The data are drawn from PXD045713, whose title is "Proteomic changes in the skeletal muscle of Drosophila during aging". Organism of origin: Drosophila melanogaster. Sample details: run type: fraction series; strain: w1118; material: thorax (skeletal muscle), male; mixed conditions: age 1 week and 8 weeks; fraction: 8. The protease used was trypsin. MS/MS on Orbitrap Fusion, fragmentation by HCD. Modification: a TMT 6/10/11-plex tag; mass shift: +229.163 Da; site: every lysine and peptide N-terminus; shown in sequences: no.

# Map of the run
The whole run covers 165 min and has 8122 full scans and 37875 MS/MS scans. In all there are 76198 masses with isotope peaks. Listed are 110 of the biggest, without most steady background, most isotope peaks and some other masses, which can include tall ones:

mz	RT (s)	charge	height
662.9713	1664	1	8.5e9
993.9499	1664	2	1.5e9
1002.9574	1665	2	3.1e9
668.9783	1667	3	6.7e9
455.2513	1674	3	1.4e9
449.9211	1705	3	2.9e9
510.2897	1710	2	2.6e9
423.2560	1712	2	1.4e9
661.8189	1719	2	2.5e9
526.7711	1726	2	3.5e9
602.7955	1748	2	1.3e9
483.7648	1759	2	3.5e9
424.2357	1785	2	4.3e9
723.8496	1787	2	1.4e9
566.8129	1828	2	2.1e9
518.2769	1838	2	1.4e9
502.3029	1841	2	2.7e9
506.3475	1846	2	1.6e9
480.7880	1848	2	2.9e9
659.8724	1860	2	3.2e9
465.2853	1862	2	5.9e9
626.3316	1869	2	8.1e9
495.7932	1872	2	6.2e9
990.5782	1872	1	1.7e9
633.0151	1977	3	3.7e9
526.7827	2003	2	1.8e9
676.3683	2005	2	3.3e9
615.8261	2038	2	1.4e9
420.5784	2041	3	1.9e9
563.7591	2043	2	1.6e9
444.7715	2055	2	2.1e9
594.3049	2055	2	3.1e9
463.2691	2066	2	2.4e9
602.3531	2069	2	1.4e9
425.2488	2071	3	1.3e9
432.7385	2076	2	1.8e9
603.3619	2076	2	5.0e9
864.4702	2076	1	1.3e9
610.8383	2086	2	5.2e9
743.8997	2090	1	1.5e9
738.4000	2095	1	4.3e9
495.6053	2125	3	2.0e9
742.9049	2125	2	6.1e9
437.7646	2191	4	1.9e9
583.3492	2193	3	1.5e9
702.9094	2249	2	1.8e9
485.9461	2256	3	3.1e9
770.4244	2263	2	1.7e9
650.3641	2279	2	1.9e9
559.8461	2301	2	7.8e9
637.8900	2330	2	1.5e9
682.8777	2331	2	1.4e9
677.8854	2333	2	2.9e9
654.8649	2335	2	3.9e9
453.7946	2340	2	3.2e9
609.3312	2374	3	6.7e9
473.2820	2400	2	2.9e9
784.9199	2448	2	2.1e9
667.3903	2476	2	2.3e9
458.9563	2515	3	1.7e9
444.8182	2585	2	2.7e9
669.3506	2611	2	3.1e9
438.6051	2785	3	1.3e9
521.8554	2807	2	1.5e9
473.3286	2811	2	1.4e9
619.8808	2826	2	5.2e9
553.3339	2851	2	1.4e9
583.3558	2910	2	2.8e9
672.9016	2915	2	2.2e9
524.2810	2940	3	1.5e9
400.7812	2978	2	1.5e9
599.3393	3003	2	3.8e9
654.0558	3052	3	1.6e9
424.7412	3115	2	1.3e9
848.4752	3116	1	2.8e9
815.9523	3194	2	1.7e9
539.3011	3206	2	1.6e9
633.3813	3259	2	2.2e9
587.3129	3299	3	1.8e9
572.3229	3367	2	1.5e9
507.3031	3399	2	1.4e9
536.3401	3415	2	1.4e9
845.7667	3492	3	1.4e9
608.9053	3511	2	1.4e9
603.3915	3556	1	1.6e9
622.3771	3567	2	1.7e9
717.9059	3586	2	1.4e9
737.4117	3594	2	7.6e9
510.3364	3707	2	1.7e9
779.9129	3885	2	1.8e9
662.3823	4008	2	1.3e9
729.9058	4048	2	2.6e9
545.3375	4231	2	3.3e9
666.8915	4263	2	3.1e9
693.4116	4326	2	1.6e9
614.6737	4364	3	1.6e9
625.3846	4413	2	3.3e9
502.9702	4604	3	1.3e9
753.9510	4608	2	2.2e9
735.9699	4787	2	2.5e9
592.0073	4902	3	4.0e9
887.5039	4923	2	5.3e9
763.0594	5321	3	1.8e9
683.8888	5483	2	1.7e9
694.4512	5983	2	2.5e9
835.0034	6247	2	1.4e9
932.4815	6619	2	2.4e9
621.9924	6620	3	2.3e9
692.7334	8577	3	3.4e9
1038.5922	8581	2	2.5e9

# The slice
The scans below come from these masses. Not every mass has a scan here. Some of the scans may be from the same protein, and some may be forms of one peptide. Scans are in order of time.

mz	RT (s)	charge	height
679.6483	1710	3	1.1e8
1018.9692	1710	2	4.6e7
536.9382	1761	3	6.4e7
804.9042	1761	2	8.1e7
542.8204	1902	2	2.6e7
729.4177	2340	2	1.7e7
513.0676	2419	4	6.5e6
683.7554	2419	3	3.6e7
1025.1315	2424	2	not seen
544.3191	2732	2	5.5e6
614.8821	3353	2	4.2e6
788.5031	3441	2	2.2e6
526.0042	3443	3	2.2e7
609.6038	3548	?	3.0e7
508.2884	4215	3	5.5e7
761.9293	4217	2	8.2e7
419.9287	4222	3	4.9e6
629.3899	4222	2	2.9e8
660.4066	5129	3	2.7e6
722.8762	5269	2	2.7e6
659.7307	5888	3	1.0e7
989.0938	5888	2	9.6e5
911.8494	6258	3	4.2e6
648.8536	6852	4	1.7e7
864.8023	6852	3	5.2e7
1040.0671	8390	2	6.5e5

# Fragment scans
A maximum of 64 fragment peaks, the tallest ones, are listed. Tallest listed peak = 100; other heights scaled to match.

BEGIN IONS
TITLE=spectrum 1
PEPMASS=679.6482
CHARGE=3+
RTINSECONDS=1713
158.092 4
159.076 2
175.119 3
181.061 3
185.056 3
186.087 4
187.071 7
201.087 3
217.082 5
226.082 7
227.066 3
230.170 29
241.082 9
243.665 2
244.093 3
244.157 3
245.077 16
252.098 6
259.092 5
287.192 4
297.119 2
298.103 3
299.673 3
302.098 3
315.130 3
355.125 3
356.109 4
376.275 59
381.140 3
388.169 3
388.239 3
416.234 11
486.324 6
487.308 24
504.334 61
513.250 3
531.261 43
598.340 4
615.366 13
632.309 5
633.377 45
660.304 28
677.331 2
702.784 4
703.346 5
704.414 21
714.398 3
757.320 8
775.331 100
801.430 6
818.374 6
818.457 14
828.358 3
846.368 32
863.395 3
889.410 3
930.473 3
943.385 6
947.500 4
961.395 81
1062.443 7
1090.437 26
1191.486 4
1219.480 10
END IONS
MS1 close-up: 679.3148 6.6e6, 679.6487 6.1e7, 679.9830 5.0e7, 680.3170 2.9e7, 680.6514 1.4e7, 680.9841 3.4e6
Assigned peaks:
- y1 +K, 376.275
- y2 +Q, 504.334
- y3 +E, 633.377
- y4 +A, 704.414
- y5 +N, 818.457
- y6 +E, 947.500
- b1 +G, 287.192
- b2 +E, 416.234
- b3 +D, 531.261
- b4 +E, 660.304
- b5 +D, 775.331
- b6 +A, 846.368
- b7 +D, 961.395
- b8 +E, 1090.437
- b9 +E, 1219.480
- y2-H2O, 486.324
- y2-NH3, 487.308
- y2-NH3^2, 244.157
- y3-H2O, 615.366
- y5-NH3, 801.430
- y6-NH3, 930.473
- b3-H2O, 513.250
- b5-H2O, 757.320
- b6-H2O, 828.358
- b7-H2O, 943.385
- a2, 388.239
- a4, 632.309
- a6, 818.374
- a8, 1062.443
- a9, 1191.486
- NA-CO internal, 158.092
- DA-CO internal, 159.076
- NA internal, 186.087
- DA internal, 187.071
- AE internal, 201.087
- ED-CO internal, 217.082
- EN-H2O internal, 226.082
- ED-H2O internal, 227.066
- EE-H2O internal, 241.082
- EN internal, 244.093
- ED internal, 245.077
- EE internal, 259.092
- ENA-H2O internal, 297.119
- DAD internal, 302.098
- ENA internal, 315.130
- intact tag, 230.170
Top candidate: GEDEDADEENAEQK (prob. 0.99)
From: Sh3beta, isoform D (Sh3beta, M9MSK4)

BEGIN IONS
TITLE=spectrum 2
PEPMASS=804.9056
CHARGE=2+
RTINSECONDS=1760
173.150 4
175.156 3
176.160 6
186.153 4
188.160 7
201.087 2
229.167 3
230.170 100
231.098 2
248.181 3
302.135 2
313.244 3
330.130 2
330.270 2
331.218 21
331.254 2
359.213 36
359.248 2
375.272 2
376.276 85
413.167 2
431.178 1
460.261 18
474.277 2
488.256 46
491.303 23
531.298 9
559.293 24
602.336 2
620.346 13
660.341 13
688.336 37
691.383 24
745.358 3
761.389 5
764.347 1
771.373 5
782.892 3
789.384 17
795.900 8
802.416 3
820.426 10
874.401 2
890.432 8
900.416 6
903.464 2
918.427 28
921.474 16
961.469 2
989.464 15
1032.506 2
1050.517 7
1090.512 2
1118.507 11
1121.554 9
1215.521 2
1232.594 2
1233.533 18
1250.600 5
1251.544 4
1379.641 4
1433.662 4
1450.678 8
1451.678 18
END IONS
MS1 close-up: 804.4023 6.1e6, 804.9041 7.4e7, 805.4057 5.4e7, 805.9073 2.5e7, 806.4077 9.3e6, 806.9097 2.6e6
Assigned peaks:
- y1 +K, 376.276
- y2 +D, 491.303
- y3 +E, 620.346
- y4 +A, 691.383
- y5 +E, 820.426
- y6 +T, 921.474
- y7 +E, 1050.517
- y8 +A, 1121.554
- y9 +E, 1250.600
- b1 +E, 359.213
- b2 +E, 488.256
- b3 +A, 559.293
- b4 +E, 688.336
- b5 +T, 789.384
- b6 +E, 918.427
- b7 +A, 989.464
- b8 +E, 1118.507
- b9 +D, 1233.533
- y1-NH3, 359.248
- y2-NH3, 474.277
- y3-H2O, 602.336
- y5-H2O, 802.416
- y6-H2O, 903.464
- y7-H2O, 1032.506
- y9-H2O, 1232.594
- b5-H2O, 771.373
- b6-H2O, 900.416
- b9-H2O, 1215.521
- a1, 331.218
- a2, 460.261
- a3, 531.298
- a4, 660.341
- a5, 761.389
- a6, 890.432
- a7, 961.469
- a8, 1090.512
- precursor-H2O^2, 795.900
- EA internal, 201.087
- ET internal, 231.098
- AET internal, 302.135
- EAE internal, 330.130
- EAET internal, 431.178
- intact tag, 230.170
Top candidate: EEAETEAEDK (prob. 0.99)
From: Sh3beta, isoform D (Sh3beta, M9MSK4)

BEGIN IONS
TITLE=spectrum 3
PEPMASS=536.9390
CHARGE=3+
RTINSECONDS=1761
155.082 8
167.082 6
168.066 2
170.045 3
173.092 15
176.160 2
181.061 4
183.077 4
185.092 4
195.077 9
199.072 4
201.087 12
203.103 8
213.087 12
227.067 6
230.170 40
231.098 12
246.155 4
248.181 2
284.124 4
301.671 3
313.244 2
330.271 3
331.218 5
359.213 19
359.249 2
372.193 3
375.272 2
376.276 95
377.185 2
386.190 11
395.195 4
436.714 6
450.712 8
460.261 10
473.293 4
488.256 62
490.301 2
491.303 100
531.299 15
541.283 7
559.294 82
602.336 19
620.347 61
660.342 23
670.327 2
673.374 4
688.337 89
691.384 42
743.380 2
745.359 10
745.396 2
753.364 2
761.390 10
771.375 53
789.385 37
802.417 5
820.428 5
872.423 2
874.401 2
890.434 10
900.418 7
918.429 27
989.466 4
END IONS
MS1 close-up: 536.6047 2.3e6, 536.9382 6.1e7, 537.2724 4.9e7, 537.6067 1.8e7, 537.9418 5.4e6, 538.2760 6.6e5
The same neutral mass as scan 2, at another charge and at about the same time. The peaks in common include scan 2's b5, b6, b7, y1, y2, y3, y4 and y5.
Assigned peaks:
- y1 +K, 376.276
- y2 +D, 491.303
- y2^2, 246.155
- y3 +E, 620.347
- y4 +A, 691.384
- y5 +E, 820.428
- b1 +E, 359.213
- b2 +E, 488.256
- b3 +A, 559.294
- b4 +E, 688.337
- b5 +T, 789.385
- b6 +E, 918.429
- b7 +A, 989.466
- y1-NH3, 359.249
- y2-H2O, 473.293
- y3-H2O, 602.336
- y3-H2O^2, 301.671
- y4-H2O, 673.374
- y5-H2O, 802.417
- b3-H2O, 541.283
- b4-H2O, 670.327
- b5-H2O, 771.375
- b6-H2O, 900.418
- a1, 331.218
- a2, 460.261
- a3, 531.299
- a4, 660.342
- a5, 761.390
- a6, 890.434
- EA-CO internal, 173.092
- EA-H2O internal, 183.077
- EA internal, 201.087
- ET-CO internal, 203.103
- ET-H2O internal, 213.087
- ET internal, 231.098
- intact tag, 230.170
Top candidate: EEAETEAEDK (prob. 0.99)
From: Sh3beta, isoform D (Sh3beta, M9MSK4)

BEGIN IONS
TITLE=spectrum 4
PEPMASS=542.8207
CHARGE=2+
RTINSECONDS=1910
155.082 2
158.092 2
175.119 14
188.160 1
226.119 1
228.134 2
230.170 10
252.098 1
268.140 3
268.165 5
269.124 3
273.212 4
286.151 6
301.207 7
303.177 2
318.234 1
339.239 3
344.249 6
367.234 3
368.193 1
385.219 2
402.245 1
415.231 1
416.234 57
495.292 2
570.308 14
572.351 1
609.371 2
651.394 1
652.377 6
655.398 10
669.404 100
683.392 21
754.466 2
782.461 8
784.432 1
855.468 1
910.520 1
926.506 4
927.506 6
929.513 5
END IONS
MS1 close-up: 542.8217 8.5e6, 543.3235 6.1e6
Assigned peaks:
- y1 +R, 175.119
- y2 +Q, 303.177
- y3 +V, 402.245
- y5 +GL, 572.351
- y6 +P, 669.404
- y7 +D, 784.432
- b1 +A, 301.207
- b2 +D, 416.234
- b4 +PG, 570.308
- b5 +L, 683.392
- b6 +V, 782.461
- b7 +Q, 910.520
- y1-NH3, 158.092
- y2-NH3, 286.151
- y3-NH3, 385.219
- y6-NH3, 652.377
- a1, 273.212
- a5, 655.398
- a6, 754.466
- PG internal, 155.082
- VQ internal, 228.134
- PGL internal, 268.165
- PGLV internal, 367.234
- PGLVQ internal, 495.292
- intact tag, 230.170
Top candidate: ADPGLVQR (prob. 0.99)
From: RH02475p (Dmel\CG9394, Q9W2L6)

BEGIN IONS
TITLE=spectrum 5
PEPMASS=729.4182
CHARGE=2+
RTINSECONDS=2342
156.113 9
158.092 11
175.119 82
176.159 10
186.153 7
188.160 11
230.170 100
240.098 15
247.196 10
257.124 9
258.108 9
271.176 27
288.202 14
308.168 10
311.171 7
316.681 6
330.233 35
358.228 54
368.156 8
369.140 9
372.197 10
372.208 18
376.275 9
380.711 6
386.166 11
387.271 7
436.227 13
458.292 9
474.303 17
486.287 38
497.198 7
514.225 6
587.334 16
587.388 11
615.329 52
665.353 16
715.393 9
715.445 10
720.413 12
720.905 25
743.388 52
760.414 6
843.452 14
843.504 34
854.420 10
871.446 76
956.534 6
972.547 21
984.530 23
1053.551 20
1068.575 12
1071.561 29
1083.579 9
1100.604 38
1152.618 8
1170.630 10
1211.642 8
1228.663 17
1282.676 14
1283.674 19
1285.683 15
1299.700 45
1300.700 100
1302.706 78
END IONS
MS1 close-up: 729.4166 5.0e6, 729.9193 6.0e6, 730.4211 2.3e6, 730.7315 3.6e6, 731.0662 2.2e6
Assigned peaks:
- y1 +R, 175.119
- y2 +L, 288.202
- y3 +V, 387.271
- y4 +S, 474.303
- y5 +I, 587.388
- y6 +Q, 715.445
- y7 +Q, 843.504
- y8 +E, 972.547
- y9 +Q, 1100.604
- b1 +Q, 358.228
- b2 +Q, 486.287
- b3 +E, 615.329
- b4 +Q, 743.388
- b5 +Q, 871.446
- b6 +I, 984.530
- b7 +S, 1071.561
- b8 +V, 1170.630
- y1-NH3, 158.092
- y2-NH3, 271.176
- y9-NH3, 1083.579
- b5-NH3, 854.420
- b7-H2O, 1053.551
- b8-H2O, 1152.618
- a1, 330.233
- a2, 458.292
- a3, 587.334
- a4, 715.393
- a5, 843.452
- a6, 956.534
- precursor-H2O^2, 720.413
- precursor-NH3^2, 720.905
- QE-H2O internal, 240.098
- QQ internal, 257.124
- QE internal, 258.108
- QEQ-H2O internal, 368.156
- QEQ internal, 386.166
- QEQQ internal, 514.225
- intact tag, 230.170
Top candidate: QQEQQISVLR (prob. 0.99)
From: FI14705p (CG5376-RA, F3YDD3)

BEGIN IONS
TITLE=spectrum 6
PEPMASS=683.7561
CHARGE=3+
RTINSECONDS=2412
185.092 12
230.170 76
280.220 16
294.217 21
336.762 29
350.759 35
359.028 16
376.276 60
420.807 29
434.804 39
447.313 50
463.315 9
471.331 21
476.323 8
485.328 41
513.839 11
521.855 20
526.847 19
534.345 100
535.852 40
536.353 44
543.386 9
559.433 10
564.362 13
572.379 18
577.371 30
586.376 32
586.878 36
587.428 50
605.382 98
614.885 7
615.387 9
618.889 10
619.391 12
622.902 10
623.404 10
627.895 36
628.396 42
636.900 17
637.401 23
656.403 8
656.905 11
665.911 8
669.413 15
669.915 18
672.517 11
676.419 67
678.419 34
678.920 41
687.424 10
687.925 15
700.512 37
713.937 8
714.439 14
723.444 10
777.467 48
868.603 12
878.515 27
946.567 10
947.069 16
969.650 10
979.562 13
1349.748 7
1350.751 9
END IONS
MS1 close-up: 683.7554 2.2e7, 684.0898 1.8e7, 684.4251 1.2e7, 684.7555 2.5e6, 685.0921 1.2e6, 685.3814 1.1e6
Assigned peaks:
- y1 +K, 376.276
- y2 +A, 447.313
- y3 +S, 534.345
- y4 +A, 605.382
- y5 +A, 676.419
- y6 +T, 777.467
- y7 +T, 878.515
- y8 +T, 979.562
- y12, 1349.748
- b1 +K, 587.428
- b1^2, 294.217
- b2 +L, 700.512
- b2^2, 350.759
- b4 +PA, 868.603
- b4^2, 434.804
- b5 +T, 969.650
- b5^2, 485.328
- b6^2 +T, 535.852
- b7^2 +T, 586.376
- b8^2 +T, 636.900
- b9^2 +T, 687.424
- b5-H2O^2, 476.323
- b6-H2O^2, 526.847
- b7-H2O^2, 577.371
- b8-H2O^2, 627.895
- b9-H2O^2, 678.419
- b10-H2O^2, 713.937
- a1, 559.433
- a2, 672.517
- intact tag, 230.170
- b6^2 iso1, 536.353
- b7^2 iso1, 586.878
- b8-H2O^2 iso1, 628.396
- b8^2 iso1, 637.401
- b9-H2O^2 iso1, 678.920
- b9^2 iso1, 687.925
- y12 iso1, 1350.751
Top candidate: KLPATTTTTAASAK (prob. 0.99)
From: Sh3beta, isoform D (Sh3beta, M9MSK4)

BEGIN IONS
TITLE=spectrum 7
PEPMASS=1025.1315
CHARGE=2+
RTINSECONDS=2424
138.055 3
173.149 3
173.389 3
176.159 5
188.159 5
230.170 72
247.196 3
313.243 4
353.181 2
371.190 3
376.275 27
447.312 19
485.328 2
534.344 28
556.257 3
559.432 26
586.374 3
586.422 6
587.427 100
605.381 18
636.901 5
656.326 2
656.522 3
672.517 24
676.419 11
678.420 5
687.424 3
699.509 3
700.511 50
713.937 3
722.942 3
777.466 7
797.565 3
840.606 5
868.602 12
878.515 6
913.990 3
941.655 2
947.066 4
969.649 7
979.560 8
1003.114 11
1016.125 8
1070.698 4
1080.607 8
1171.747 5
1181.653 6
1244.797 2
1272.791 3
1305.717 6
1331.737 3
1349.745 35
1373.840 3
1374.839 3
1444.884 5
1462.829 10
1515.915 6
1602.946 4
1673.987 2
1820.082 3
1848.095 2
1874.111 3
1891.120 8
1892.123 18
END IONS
The same neutral mass as scan 6, in a different charge state and at about the same time. Recurring here: that scan's y2, y3, y4, y5, y6, y7, y8 and y12.
Assigned peaks:
- y1 +K, 376.275
- y2 +A, 447.312
- y3 +S, 534.344
- y4 +A, 605.381
- y5 +A, 676.419
- y6 +T, 777.466
- y7 +T, 878.515
- y8 +T, 979.560
- y9 +T, 1080.607
- y10 +T, 1181.653
- y12 +PA, 1349.745
- y13 +L, 1462.829
- b1 +K, 587.427
- b2 +L, 700.511
- b3 +P, 797.565
- b4 +A, 868.602
- b5 +T, 969.649
- b6 +T, 1070.698
- b7 +T, 1171.747
- b7^2, 586.374
- b8 +T, 1272.791
- b8^2, 636.901
- b9 +T, 1373.840
- b9^2, 687.424
- b10 +A, 1444.884
- b10^2, 722.942
- b11 +A, 1515.915
- b12 +S, 1602.946
- b13 +A, 1673.987
- y12-H2O, 1331.737
- b9-H2O^2, 678.420
- b10-H2O^2, 713.937
- a1, 559.432
- a2, 672.517
- a4, 840.606
- a5, 941.655
- a8, 1244.797
- precursor-H2O^2, 1016.125
- PATT internal, 371.190
- intact tag, 230.170
- b9 iso1, 1374.839
Top candidate: KLPATTTTTAASAK (prob. 0.99)
From: Sh3beta, isoform D (Sh3beta, M9MSK4)

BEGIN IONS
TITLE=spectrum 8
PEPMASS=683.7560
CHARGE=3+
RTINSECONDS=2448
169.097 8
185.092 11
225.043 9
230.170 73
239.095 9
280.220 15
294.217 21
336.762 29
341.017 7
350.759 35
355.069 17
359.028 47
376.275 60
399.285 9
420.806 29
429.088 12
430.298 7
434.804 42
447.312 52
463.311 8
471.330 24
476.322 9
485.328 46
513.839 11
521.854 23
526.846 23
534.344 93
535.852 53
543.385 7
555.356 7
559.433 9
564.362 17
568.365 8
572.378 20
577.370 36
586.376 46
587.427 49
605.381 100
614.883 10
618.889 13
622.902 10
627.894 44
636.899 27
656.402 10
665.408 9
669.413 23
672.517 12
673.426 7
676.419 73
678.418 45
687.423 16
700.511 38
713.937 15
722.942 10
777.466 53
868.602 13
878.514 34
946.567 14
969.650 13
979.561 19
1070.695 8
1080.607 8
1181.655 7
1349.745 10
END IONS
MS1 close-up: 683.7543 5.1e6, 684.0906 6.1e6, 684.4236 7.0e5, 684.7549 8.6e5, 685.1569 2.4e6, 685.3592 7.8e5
The same precursor as scan 6. The peaks in common include that scan's y2, y3, y4, y5, y6, y7, y8 and y12.
Assigned peaks:
- y1 +K, 376.275
- y2 +A, 447.312
- y3 +S, 534.344
- y4 +A, 605.381
- y5 +A, 676.419
- y6 +T, 777.466
- y7 +T, 878.514
- y8 +T, 979.561
- y9 +T, 1080.607
- y10 +T, 1181.655
- y12 +PA, 1349.745
- b1 +K, 587.427
- b1^2, 294.217
- b2 +L, 700.511
- b2^2, 350.759
- b3^2 +P, 399.285
- b4 +A, 868.602
- b4^2, 434.804
- b5 +T, 969.650
- b5^2, 485.328
- b6 +T, 1070.695
- b6^2, 535.852
- b7^2 +T, 586.376
- b8^2 +T, 636.899
- b9^2 +T, 687.423
- b10^2 +A, 722.942
- b5-H2O^2, 476.322
- b6-H2O^2, 526.846
- b7-H2O^2, 577.370
- b8-H2O^2, 627.894
- b9-H2O^2, 678.418
- b10-H2O^2, 713.937
- a1, 559.433
- a2, 672.517
- PA internal, 169.097
- intact tag, 230.170
Top candidate: KLPATTTTTAASAK (prob. 0.99)
From: Sh3beta, isoform D (Sh3beta, M9MSK4)

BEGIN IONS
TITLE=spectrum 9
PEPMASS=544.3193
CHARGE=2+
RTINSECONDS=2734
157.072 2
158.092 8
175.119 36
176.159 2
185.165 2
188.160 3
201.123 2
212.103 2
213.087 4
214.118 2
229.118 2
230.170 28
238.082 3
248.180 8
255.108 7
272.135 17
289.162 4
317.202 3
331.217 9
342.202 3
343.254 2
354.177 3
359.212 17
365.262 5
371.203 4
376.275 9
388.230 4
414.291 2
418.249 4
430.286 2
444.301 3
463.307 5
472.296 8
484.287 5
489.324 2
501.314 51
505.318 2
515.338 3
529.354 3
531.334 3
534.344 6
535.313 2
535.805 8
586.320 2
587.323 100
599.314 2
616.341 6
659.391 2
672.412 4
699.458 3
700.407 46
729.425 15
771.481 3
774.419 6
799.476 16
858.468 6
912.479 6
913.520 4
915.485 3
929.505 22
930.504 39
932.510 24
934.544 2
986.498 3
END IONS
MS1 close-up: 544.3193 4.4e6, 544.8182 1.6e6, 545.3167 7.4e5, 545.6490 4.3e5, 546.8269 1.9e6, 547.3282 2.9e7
Assigned peaks:
- y1 +R, 175.119
- y2 +N, 289.162
- y3 +V, 388.230
- y4 +I, 501.314
- y5 +D, 616.341
- y6 +L, 729.425
- b1 +E, 359.212
- b2 +L, 472.296
- b3 +D, 587.323
- b4 +I, 700.407
- b5 +V, 799.476
- b6 +N, 913.520
- y1-NH3, 158.092
- y2-NH3, 272.135
- y3-NH3, 371.203
- y4-NH3, 484.287
- y5-NH3, 599.314
- a1, 331.217
- a2, 444.301
- a4, 672.412
- a5, 771.481
- precursor-H2O^2, 535.313
- precursor-NH3^2, 535.805
- LD-CO internal, 201.123
- VN internal, 214.118
- LD internal, 229.118
- LDI internal, 342.202
- intact tag, 230.170
Top candidate: ELDIVNR (prob. 0.99)
From: Integrator complex assembly factor Brat1 (Brat1, Q9VDE8)

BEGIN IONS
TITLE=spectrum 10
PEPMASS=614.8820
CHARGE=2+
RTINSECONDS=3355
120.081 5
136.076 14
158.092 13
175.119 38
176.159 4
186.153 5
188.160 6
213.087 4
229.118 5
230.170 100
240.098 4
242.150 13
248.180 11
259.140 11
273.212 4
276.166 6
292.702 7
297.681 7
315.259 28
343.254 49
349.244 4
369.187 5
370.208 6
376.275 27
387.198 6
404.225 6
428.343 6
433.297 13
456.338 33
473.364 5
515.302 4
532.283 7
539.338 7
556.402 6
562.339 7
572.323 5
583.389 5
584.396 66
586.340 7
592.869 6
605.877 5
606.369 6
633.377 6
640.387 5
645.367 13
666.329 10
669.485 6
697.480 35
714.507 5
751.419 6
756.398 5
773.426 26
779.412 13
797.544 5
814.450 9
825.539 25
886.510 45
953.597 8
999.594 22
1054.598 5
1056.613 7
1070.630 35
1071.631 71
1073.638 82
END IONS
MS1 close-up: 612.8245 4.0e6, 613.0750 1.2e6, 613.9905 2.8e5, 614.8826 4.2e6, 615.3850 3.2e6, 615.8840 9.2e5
Assigned peaks:
- y1 +R, 175.119
- y2 +T, 276.166
- y3 +Q, 404.225
- y4 +Q, 532.283
- y5 +L, 645.367
- y6 +Q, 773.426
- y7 +I, 886.510
- b1 +L, 343.254
- b2 +I, 456.338
- b3 +Q, 584.396
- b4 +L, 697.480
- b5 +Q, 825.539
- b6 +Q, 953.597
- y1-NH3, 158.092
- y2-NH3, 259.140
- y3-NH3, 387.198
- y6-NH3, 756.398
- a1, 315.259
- a2, 428.343
- a3, 556.402
- a4, 669.485
- a5, 797.544
- precursor-H2O^2, 605.877
- precursor-NH3^2, 606.369
- IQ internal, 242.150
- QLQ internal, 370.208
- intact tag, 230.170
Top candidate: LIQLQQTR (prob. 0.99)
From: Maternal effect protein staufen (stau, P25159)

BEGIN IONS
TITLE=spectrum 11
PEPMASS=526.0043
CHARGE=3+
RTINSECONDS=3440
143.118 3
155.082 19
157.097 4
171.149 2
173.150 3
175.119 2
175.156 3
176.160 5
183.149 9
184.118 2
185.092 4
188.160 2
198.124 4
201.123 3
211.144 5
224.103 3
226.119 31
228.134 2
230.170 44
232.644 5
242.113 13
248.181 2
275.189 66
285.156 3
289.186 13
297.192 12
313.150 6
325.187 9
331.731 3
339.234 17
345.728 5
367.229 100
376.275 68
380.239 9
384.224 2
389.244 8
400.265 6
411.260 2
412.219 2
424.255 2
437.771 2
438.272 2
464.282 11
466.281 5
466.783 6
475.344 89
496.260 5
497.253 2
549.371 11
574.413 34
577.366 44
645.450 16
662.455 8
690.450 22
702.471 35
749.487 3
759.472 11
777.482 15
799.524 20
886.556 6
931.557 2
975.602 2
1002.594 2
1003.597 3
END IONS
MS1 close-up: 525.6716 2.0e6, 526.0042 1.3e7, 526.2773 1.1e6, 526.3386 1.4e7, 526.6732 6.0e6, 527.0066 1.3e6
Assigned peaks:
- y1 +K, 376.275
- y2 +V, 475.344
- y3 +V, 574.413
- y4 +A, 645.450
- y5 +G, 702.471
- y6 +P, 799.524
- y6^2, 400.265
- y7 +S, 886.556
- b1 +H, 367.229
- b1^2, 184.118
- b2 +P, 464.282
- b2^2, 232.644
- b3 +L, 577.366
- b3^2, 289.186
- b4 +I, 690.450
- b4^2, 345.728
- b5 +S, 777.482
- b5^2, 389.244
- b6^2 +P, 437.771
- b7 +G, 931.557
- b7^2, 466.281
- b8 +A, 1002.594
- b5-H2O, 759.472
- b5-H2O^2, 380.239
- a1, 339.234
- a3, 549.371
- a4, 662.455
- a5, 749.487
- PG internal, 155.082
- SP-CO internal, 157.097
- PL-CO internal, 183.149
- SP internal, 185.092
- IS internal, 201.123
- PL internal, 211.144
- SPG-H2O internal, 224.103
- PGA internal, 226.119
- GAV internal, 228.134
- SPG internal, 242.113
- SPGA internal, 313.150
- PGAV internal, 325.187
- PLIS internal, 411.260
- PGAVV internal, 424.255
- intact tag, 230.170
- b6^2 iso1, 438.272
- b7^2 iso1, 466.783
- b8 iso1, 1003.597
Top candidate: HPLISPGAVVK (prob. 0.99)
From: Translation initiation factor eIF2B subunit gamma (eIF2B-gamma-RA, Q95SC4)

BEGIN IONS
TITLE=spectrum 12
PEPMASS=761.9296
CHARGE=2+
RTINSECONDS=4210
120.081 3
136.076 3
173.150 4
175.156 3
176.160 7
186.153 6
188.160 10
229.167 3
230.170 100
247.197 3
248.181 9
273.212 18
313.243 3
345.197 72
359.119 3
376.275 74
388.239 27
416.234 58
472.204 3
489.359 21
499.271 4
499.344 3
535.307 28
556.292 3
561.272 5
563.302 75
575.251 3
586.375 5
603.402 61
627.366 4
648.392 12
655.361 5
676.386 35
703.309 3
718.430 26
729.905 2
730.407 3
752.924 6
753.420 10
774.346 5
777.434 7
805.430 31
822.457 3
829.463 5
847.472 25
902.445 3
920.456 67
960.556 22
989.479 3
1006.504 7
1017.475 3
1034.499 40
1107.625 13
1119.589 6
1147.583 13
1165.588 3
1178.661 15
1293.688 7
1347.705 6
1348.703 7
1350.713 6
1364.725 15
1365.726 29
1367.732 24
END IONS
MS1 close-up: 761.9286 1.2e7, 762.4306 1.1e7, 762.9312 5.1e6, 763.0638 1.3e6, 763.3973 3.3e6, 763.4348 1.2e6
Assigned peaks:
- y1 +K, 376.275
- y2 +I, 489.359
- y3 +N, 603.402
- y4 +D, 718.430
- y5 +E, 847.472
- y6 +L, 960.556
- y7 +F, 1107.625
- y8 +A, 1178.661
- b1 +D, 345.197
- b2 +A, 416.234
- b3 +F, 563.302
- b4 +L, 676.386
- b5 +E, 805.430
- b6 +D, 920.456
- b7 +N, 1034.499
- b8 +I, 1147.583
- y3-NH3, 586.375
- y5-H2O, 829.463
- b6-H2O, 902.445
- b7-NH3, 1017.475
- a2, 388.239
- a3, 535.307
- a4, 648.392
- a5, 777.434
- a7, 1006.504
- a8, 1119.589
- precursor-H2O^2, 752.924
- precursor-NH3^2, 753.420
- EDN internal, 359.119
- LEDN internal, 472.204
- imm. F, 120.081
- intact tag, 230.170
Top candidate: DAFLEDNIK (prob. 0.99)
From: pyridoxal 5'-phosphate synthase (sgll, Q9VHZ5)

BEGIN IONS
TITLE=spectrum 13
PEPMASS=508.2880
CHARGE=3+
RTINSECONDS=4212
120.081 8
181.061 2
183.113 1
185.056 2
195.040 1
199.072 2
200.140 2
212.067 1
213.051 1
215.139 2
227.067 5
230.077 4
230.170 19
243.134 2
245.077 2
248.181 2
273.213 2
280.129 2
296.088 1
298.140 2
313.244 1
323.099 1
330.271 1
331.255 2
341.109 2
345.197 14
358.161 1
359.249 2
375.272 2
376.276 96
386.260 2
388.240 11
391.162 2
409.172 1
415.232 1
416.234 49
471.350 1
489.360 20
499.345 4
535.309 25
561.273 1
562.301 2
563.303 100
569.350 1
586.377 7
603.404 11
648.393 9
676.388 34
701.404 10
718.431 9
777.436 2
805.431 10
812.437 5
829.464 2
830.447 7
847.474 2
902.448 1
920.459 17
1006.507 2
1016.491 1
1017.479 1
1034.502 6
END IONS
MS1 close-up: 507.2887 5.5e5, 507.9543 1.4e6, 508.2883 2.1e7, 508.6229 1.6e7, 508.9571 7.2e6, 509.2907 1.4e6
The same neutral mass as scan 12, at another charge and at about the same time. Shared peaks include that scan's b5, b6, b7, y1, y2, y3, y4 and y5.
Assigned peaks:
- y1 +K, 376.276
- y2 +I, 489.360
- y3 +N, 603.404
- y4 +D, 718.431
- y5 +E, 847.474
- b1 +D, 345.197
- b2 +A, 416.234
- b3 +F, 563.303
- b4 +L, 676.388
- b5 +E, 805.431
- b6 +D, 920.459
- b7 +N, 1034.502
- y1-NH3, 359.249
- y2-H2O, 471.350
- y3-NH3, 586.377
- y4-NH3, 701.404
- y5-H2O, 829.464
- y5-NH3, 830.447
- y5-H2O^2, 415.232
- b6-H2O, 902.448
- b7-H2O, 1016.491
- b7-NH3, 1017.479
- a2, 388.240
- a3, 535.309
- a4, 648.393
- a5, 777.436
- a7, 1006.507
- LE-CO internal, 215.139
- ED-H2O internal, 227.067
- DN internal, 230.077
- LE internal, 243.134
- ED internal, 245.077
- LED internal, 358.161
- imm. F, 120.081
- intact tag, 230.170
Top candidate: DAFLEDNIK (prob. 0.99)
From: pyridoxal 5'-phosphate synthase (sgll, Q9VHZ5)

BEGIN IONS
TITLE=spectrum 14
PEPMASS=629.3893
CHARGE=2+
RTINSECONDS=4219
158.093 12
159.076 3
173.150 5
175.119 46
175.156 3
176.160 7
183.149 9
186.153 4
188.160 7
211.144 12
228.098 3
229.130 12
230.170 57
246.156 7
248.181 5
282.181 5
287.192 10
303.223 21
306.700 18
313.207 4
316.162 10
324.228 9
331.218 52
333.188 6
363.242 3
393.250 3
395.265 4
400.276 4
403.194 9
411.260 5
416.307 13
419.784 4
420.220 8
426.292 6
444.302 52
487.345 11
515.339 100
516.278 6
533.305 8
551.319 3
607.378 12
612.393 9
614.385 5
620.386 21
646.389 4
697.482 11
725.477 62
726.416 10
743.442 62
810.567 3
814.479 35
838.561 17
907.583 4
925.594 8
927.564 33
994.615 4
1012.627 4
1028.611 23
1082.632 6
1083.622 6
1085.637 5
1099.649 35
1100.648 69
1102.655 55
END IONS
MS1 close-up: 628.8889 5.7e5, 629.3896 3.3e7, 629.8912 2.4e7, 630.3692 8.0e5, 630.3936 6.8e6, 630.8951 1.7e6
Assigned peaks:
- y1 +R, 175.119
- y2 +A, 246.156
- y3 +S, 333.188
- y4 +S, 420.220
- y5 +L, 533.305
- y6 +I, 646.389
- y7 +P, 743.442
- y8 +A, 814.479
- y9 +L, 927.564
- b1 +T, 331.218
- b2 +L, 444.302
- b3 +A, 515.339
- b4 +P, 612.393
- b5 +I, 725.477
- b6 +L, 838.561
- b7 +S, 925.594
- b8 +S, 1012.627
- y1-NH3, 158.093
- y2-NH3, 229.130
- y3-NH3, 316.162
- y4-NH3, 403.194
- y5-NH3, 516.278
- y7-NH3, 726.416
- b2-H2O, 426.292
- b7-H2O, 907.583
- b8-H2O, 994.615
- a1, 303.223
- a2, 416.307
- a3, 487.345
- a5, 697.482
- a6, 810.567
- precursor-H2O^2, 620.386
- SA internal, 159.076
- PI-CO internal, 183.149
- PI internal, 211.144
- LAP internal, 282.181
- PIL internal, 324.228
- LAPI internal, 395.265
- PILS internal, 411.260
- intact tag, 230.170
Top candidate: TLAPILSSAR (prob. 0.99)
From: RH02475p (Dmel\CG9394, Q9W2L6)

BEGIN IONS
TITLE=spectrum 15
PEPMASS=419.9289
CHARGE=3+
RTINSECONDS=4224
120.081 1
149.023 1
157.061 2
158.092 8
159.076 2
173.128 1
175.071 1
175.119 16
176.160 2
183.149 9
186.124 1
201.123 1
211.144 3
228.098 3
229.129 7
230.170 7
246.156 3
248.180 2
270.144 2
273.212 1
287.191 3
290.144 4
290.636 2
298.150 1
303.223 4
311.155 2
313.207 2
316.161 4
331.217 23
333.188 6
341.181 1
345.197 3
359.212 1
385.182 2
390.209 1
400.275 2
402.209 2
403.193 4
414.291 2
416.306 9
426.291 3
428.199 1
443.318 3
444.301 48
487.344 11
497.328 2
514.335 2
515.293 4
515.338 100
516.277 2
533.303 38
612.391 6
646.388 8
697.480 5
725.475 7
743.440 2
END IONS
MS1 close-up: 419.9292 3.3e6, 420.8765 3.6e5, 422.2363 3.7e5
Same neutral mass as scan 14, at another charge and at about the same time. The peaks in common include scan 14's b4, b5, y1, y2, y3, y5, y6 and y7.
Assigned peaks:
- y1 +R, 175.119
- y2 +A, 246.156
- y3 +S, 333.188
- y5 +LS, 533.303
- y6 +I, 646.388
- y7 +P, 743.440
- b1 +T, 331.217
- b2 +L, 444.301
- b3 +A, 515.338
- b4 +P, 612.391
- b5 +I, 725.475
- y1-NH3, 158.092
- y2-NH3, 229.129
- y3-NH3, 316.161
- y4-H2O, 402.209
- y4-NH3, 403.193
- y5-H2O, 515.293
- y5-NH3, 516.277
- b2-H2O, 426.291
- b3-H2O, 497.328
- a1, 303.223
- a2, 416.306
- a3, 487.344
- a5, 697.480
- SS-H2O internal, 157.061
- SA internal, 159.076
- LS-CO internal, 173.128
- SS internal, 175.071
- PI-CO internal, 183.149
- LS internal, 201.123
- PI internal, 211.144
- intact tag, 230.170
Top candidate: TLAPILSSAR (prob. 0.99)
From: RH02475p (Dmel\CG9394, Q9W2L6)

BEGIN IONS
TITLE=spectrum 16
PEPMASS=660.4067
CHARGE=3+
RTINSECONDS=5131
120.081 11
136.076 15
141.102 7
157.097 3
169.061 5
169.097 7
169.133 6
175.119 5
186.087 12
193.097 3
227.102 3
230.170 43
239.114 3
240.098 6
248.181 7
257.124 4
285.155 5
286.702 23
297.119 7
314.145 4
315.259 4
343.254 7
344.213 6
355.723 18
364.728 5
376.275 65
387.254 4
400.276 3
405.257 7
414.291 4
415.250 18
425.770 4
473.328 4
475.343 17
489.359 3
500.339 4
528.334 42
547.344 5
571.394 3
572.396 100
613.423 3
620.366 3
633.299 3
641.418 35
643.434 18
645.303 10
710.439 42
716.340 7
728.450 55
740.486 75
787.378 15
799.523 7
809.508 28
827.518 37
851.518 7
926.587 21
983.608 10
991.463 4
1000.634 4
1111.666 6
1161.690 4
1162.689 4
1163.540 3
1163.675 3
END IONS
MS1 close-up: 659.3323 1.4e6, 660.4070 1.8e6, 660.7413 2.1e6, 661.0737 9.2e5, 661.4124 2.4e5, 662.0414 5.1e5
Assigned peaks:
- y1 +K, 376.275
- y2 +V, 475.343
- y3 +P, 572.396
- y3^2, 286.702
- y4 +A, 643.434
- y5 +P, 740.486
- b1 +N, 344.213
- b2 +A, 415.250
- b3 +L, 528.334
- b4 +I, 641.418
- b5 +S, 728.450
- b6 +V, 827.518
- b7 +V, 926.587
- b8 +G, 983.608
- b9 +Q, 1111.666
- y6-NH3, 851.518
- b5-H2O, 710.439
- b6-H2O, 809.508
- a2, 387.254
- a3, 500.339
- a4, 613.423
- a6, 799.523
- PA-CO internal, 141.102
- VG internal, 157.097
- PA internal, 169.097
- GQ internal, 186.087
- QQ internal, 257.124
- VGQ internal, 285.155
- GQQ internal, 314.145
- intact tag, 230.170
Top candidate: NALISVVGQQPAPVK (prob. 0.99)
From: Negative elongation factor A (Nelf-A, Q86NP2)

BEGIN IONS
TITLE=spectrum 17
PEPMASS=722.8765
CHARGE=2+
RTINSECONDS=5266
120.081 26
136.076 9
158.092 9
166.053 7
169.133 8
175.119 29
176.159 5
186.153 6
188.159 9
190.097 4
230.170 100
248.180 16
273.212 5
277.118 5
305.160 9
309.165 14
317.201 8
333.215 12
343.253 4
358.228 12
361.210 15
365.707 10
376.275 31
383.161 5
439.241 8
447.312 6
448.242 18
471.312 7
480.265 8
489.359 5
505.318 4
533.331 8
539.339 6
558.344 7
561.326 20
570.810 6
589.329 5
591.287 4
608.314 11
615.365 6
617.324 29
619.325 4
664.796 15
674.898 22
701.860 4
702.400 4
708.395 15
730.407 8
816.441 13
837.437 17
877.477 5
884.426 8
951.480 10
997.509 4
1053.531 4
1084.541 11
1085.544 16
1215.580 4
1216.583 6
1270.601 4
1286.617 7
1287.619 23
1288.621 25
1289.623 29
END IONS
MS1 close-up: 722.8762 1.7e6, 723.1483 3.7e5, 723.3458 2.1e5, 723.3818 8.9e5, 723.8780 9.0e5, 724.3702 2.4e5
Assigned peaks:
- y1 +R, 175.119
- y5, 608.314
- y7 +FE, 884.426
- y8 +I, 997.509
- y9 +S, 1084.541
- b1 +M, 361.210
- b2 +S, 448.242
- b3 +I, 561.326
- b4 +F, 708.395
- b5 +E, 837.437
- b6 +N, 951.480
- y1-NH3, 158.092
- y2-NH3, 305.160
- y5-NH3, 591.287
- a1, 333.215
- a3, 533.331
- imm. F, 120.081
- intact tag, 230.170
Top candidate: MSIFENTAFR (prob. 0.99)
From: FI14214p (BcDNA:SD01241, Q9VIJ3)

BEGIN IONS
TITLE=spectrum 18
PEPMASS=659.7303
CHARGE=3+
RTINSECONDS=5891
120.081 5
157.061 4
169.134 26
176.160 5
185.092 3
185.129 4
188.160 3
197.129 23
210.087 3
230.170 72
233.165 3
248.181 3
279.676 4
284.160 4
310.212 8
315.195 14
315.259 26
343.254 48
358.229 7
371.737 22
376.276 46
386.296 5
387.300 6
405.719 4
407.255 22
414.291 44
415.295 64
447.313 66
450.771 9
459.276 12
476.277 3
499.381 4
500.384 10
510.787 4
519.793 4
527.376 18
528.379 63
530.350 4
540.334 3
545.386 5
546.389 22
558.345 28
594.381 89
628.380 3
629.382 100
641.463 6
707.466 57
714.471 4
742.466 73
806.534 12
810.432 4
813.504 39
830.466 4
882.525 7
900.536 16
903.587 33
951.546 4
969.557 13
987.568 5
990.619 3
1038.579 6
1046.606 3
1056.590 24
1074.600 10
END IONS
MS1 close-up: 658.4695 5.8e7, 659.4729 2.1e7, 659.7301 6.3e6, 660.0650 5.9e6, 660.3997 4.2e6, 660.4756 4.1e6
Assigned peaks:
- y1 +K, 376.276
- y2 +A, 447.313
- y3 +F, 594.381
- y4 +L, 707.466
- y5 +V, 806.534
- y6 +P, 903.587
- y7 +S, 990.619
- b1 +Q, 358.229
- b2 +T, 459.276
- b3 +V, 558.345
- b4 +A, 629.382
- b5 +L, 742.466
- b6 +A, 813.504
- b7 +S, 900.536
- b8 +S, 987.568
- b9 +S, 1074.600
- b3-H2O, 540.334
- b7-H2O, 882.525
- b8-H2O, 969.557
- b9-H2O, 1056.590
- a3, 530.350
- a5, 714.471
- a9, 1046.606
- PV-CO internal, 169.134
- SP internal, 185.092
- AL internal, 185.129
- PV internal, 197.129
- SPV internal, 284.160
- PVL internal, 310.212
- imm. F, 120.081
- intact tag, 230.170
Top candidate: QTVALASSSPVLFAK (prob. 0.99)
From: GM08242p (Hydr1, Q95S61)

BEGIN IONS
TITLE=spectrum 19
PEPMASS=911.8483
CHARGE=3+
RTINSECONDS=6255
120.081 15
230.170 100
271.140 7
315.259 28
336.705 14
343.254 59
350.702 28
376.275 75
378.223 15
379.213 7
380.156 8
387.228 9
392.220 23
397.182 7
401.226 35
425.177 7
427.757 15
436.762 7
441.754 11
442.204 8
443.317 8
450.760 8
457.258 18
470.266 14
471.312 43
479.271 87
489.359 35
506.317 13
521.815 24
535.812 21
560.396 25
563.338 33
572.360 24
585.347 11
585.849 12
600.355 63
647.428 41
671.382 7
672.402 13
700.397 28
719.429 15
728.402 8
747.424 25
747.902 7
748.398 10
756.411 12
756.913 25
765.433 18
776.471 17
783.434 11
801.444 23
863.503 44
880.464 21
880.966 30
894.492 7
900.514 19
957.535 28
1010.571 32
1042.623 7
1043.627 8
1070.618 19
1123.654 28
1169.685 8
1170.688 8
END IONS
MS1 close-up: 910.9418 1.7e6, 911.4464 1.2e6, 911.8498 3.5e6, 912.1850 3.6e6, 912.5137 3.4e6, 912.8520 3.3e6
Assigned peaks:
- y1 +K, 376.275
- y2 +L, 489.359
- y3 +A, 560.396
- y4 +S, 647.428
- y5 +E, 776.471
- y6 +S, 863.503
- y7 +F, 1010.571
- y8 +L, 1123.654
- b1 +L, 343.254
- b2 +Y, 506.317
- b3 +G, 563.338
- b4 +H, 700.397
- b4^2, 350.702
- b5 +T, 801.444
- b5^2, 401.226
- b6 +V, 900.514
- b6^2, 450.760
- b7 +G, 957.535
- b7^2, 479.271
- b8 +I, 1070.618
- b8^2, 535.812
- b9 +V, 1169.685
- b9^2, 585.347
- b13^2, 756.411
- b5-H2O, 783.434
- b5-H2O^2, 392.220
- b6-H2O^2, 441.754
- b7-H2O^2, 470.266
- b13-NH3^2, 747.902
- a1, 315.259
- a4, 672.402
- a8, 1042.623
- VGN internal, 271.140
- imm. F, 120.081
- intact tag, 230.170
- b9^2 iso1, 585.849
- b13-NH3^2 iso1, 748.398
- a8 iso1, 1043.627
- b9 iso1, 1170.688
Top candidate: LYGHTVGIVGNNGVLFSESALK (prob. 0.99)
From: Probable methylcrotonoyl-CoA carboxylase beta chain, mitochondrial (Mccc2, Q9V9A7)

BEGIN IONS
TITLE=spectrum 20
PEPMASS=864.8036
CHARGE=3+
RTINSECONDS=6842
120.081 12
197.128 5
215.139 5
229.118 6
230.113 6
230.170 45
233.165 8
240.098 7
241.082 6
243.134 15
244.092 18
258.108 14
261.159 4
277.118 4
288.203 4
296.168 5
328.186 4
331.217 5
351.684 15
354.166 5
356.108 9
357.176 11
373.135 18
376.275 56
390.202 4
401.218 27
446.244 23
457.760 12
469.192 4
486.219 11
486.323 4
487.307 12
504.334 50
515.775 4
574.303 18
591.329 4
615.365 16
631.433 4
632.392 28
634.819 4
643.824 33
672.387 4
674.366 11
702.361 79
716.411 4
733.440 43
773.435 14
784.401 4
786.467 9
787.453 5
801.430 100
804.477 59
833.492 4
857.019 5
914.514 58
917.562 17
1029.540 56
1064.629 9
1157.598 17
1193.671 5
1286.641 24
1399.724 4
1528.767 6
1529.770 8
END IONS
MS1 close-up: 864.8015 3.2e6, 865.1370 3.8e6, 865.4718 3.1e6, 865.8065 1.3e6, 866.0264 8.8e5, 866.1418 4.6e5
Assigned peaks:
- y1 +K, 376.275
- y2 +Q, 504.334
- y3 +Q, 632.392
- y4 +T, 733.440
- y5 +A, 804.477
- y6 +I, 917.562
- y7 +F, 1064.629
- y8 +E, 1193.671
- b1 +T, 331.217
- b2 +D, 446.244
- b3 +Q, 574.303
- b4 +Q, 702.361
- b5 +V, 801.430
- b6 +L, 914.514
- b7 +D, 1029.540
- b8 +Q, 1157.598
- b9 +E, 1286.641
- b10 +L, 1399.724
- b11 +E, 1528.767
- y2-H2O, 486.323
- y2-NH3, 487.307
- y3-NH3, 615.365
- y4-NH3, 716.411
- y5-H2O, 786.467
- y5-NH3, 787.453
- b5-NH3, 784.401
- a4, 674.366
- a5, 773.435
- EL-CO internal, 215.139
- LD internal, 229.118
- TQ internal, 230.113
- FI-CO internal, 233.165
- QE-H2O internal, 240.098
- EL internal, 243.134
- DQ internal, 244.092
- QE internal, 258.108
- FI internal, 261.159
- EF internal, 277.118
- VLD internal, 328.186
- LDQ internal, 357.176
- DQE internal, 373.135
- LEF internal, 390.202
- LDQE internal, 486.219
- imm. F, 120.081
- intact tag, 230.170
- b11 iso1, 1529.770
Top candidate: TDQQVLDQELEFIATQQK (prob. 0.99)
From: Nuclear pore glycoprotein p62 (Nup62, Q7JXF5)

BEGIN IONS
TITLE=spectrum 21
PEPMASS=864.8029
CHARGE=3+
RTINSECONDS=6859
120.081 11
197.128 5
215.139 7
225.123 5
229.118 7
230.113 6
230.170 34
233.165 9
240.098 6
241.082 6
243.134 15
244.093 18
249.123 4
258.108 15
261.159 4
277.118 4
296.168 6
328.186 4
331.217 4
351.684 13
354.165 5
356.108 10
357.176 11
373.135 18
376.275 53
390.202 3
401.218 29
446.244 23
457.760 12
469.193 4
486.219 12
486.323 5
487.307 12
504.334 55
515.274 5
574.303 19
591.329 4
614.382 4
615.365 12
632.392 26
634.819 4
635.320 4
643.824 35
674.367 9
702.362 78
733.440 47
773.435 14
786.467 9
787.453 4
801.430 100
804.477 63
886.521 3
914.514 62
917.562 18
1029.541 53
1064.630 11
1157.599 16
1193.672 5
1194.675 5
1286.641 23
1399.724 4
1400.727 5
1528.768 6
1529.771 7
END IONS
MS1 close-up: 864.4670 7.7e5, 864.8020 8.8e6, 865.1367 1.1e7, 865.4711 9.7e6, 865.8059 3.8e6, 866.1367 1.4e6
The same precursor as scan 20 and at about the same time. Recurring here: that scan's y1, y2, y3, y4, y5, y6, y7 and y8.
Assigned peaks:
- y1 +K, 376.275
- y2 +Q, 504.334
- y3 +Q, 632.392
- y4 +T, 733.440
- y5 +A, 804.477
- y6 +I, 917.562
- y7 +F, 1064.630
- y8 +E, 1193.672
- b1 +T, 331.217
- b2 +D, 446.244
- b3 +Q, 574.303
- b4 +Q, 702.362
- b5 +V, 801.430
- b6 +L, 914.514
- b7 +D, 1029.541
- b8 +Q, 1157.599
- b9 +E, 1286.641
- b10 +L, 1399.724
- b11 +E, 1528.768
- y2-H2O, 486.323
- y2-NH3, 487.307
- y3-H2O, 614.382
- y3-NH3, 615.365
- y5-H2O, 786.467
- y5-NH3, 787.453
- a4, 674.367
- a5, 773.435
- a6, 886.521
- EL-CO internal, 215.139
- EL-H2O internal, 225.123
- LD internal, 229.118
- TQ internal, 230.113
- FI-CO internal, 233.165
- QE-H2O internal, 240.098
- EL internal, 243.134
- DQ internal, 244.093
- EF-CO internal, 249.123
- QE internal, 258.108
- FI internal, 261.159
- EF internal, 277.118
- VLD internal, 328.186
- LDQ internal, 357.176
- DQE internal, 373.135
- LEF internal, 390.202
- LDQE internal, 486.219
- imm. F, 120.081
- intact tag, 230.170
- y8 iso1, 1194.675
- b10 iso1, 1400.727
- b11 iso1, 1529.771
Top candidate: TDQQVLDQELEFIATQQK (prob. 0.99)
From: Nuclear pore glycoprotein p62 (Nup62, Q7JXF5)

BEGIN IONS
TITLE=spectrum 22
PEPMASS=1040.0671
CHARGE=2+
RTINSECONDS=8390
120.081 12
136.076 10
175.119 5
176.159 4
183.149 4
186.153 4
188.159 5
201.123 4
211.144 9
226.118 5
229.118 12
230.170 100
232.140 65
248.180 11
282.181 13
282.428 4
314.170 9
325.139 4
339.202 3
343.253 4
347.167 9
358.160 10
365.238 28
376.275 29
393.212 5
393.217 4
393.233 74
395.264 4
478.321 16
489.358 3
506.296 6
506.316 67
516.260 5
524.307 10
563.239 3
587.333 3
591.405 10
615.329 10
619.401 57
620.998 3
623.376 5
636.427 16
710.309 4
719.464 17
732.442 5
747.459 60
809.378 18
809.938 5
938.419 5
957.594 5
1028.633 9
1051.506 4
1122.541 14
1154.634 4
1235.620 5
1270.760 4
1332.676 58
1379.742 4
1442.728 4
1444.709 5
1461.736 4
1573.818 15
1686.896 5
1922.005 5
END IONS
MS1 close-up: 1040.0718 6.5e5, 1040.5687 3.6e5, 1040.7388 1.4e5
Assigned peaks:
- y1 +R, 175.119
- y2 +G, 232.140
- y3 +D, 347.167
- y5 +SE, 563.239
- y6 +F, 710.309
- y7 +V, 809.378
- y8 +E, 938.419
- y9 +L, 1051.506
- y10 +A, 1122.541
- y11 +I, 1235.620
- y12 +P, 1332.676
- y14 +LQ, 1573.818
- y15 +L, 1686.896
- b1 +Y, 393.233
- b2 +L, 506.316
- b3 +L, 619.401
- b4 +Q, 747.459
- b6 +PI, 957.594
- b7 +A, 1028.633
- b9 +LE, 1270.760
- y13-H2O, 1442.728
- a1, 365.238
- a2, 478.321
- a3, 591.405
- a4, 719.464
- PI-CO internal, 183.149
- EV-CO internal, 201.123
- PI internal, 211.144
- QP internal, 226.118
- EV internal, 229.118
- PIA internal, 282.181
- ALE internal, 314.170
- LQP internal, 339.202
- PIAL internal, 395.264
- PIALE internal, 524.307
- PIALEV internal, 623.376
- imm. F, 120.081
- imm. Y, 136.076
- intact tag, 230.170
Top candidate: YLLQPIALEVFSEDGR (prob. 0.99)
From: Blue cheese (bchs, Q9VML2)

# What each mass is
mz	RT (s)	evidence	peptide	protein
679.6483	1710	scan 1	GEDEDADEENAEQK	Sh3beta
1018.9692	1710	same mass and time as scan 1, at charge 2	GEDEDADEENAEQK	Sh3beta
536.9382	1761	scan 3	EEAETEAEDK	Sh3beta
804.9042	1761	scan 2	EEAETEAEDK	Sh3beta
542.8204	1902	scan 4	ADPGLVQR	RH02475p (Q9W2L6)
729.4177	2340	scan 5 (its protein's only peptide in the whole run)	QQEQQISVLR	FI14705p (F3YDD3) (rests on one peptide)
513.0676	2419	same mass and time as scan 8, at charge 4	KLPATTTTTAASAK	Sh3beta
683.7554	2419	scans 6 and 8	KLPATTTTTAASAK	Sh3beta
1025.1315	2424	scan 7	KLPATTTTTAASAK	Sh3beta
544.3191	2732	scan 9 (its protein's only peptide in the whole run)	ELDIVNR	Brat1 (rests on one peptide)
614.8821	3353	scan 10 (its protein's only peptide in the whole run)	LIQLQQTR	stau (rests on one peptide)
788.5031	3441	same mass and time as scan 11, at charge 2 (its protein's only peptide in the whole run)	HPLISPGAVVK	eIF2B-gamma-RA (rests on one peptide)
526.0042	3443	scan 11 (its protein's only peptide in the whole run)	HPLISPGAVVK	eIF2B-gamma-RA (rests on one peptide)
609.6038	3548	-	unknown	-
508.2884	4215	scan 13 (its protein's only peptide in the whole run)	DAFLEDNIK	sgll (rests on one peptide)
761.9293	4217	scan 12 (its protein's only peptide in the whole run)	DAFLEDNIK	sgll (rests on one peptide)
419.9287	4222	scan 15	TLAPILSSAR	RH02475p (Q9W2L6)
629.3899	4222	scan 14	TLAPILSSAR	RH02475p (Q9W2L6)
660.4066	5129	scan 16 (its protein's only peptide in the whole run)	NALISVVGQQPAPVK	Nelf-A (rests on one peptide)
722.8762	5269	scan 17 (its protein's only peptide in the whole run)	MSIFENTAFR	FI14214p (Q9VIJ3) (rests on one peptide)
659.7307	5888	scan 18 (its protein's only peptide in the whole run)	QTVALASSSPVLFAK	Hydr1 (rests on one peptide)
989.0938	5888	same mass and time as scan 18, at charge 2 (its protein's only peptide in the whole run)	QTVALASSSPVLFAK	Hydr1 (rests on one peptide)
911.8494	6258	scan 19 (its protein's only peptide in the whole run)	LYGHTVGIVGNNGVLFSESALK	Mccc2 (rests on one peptide)
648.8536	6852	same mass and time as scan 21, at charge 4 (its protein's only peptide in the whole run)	TDQQVLDQELEFIATQQK	Nup62 (rests on one peptide)
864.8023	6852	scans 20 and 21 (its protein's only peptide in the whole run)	TDQQVLDQELEFIATQQK	Nup62 (rests on one peptide)
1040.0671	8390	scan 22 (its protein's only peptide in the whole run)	YLLQPIALEVFSEDGR	bchs (rests on one peptide)

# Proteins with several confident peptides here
- Scans 1, 2, 3, 6, 7 and 8: 3 peptides of Sh3beta, isoform D (Sh3beta, M9MSK4). These scans cover residues 128-137 and 169-196 of its 216 residues.
- Scans 4, 14 and 15: 2 peptides of RH02475p (Dmel\CG9394, Q9W2L6). These scans cover residues 209-218 and 586-593 of its 679 residues.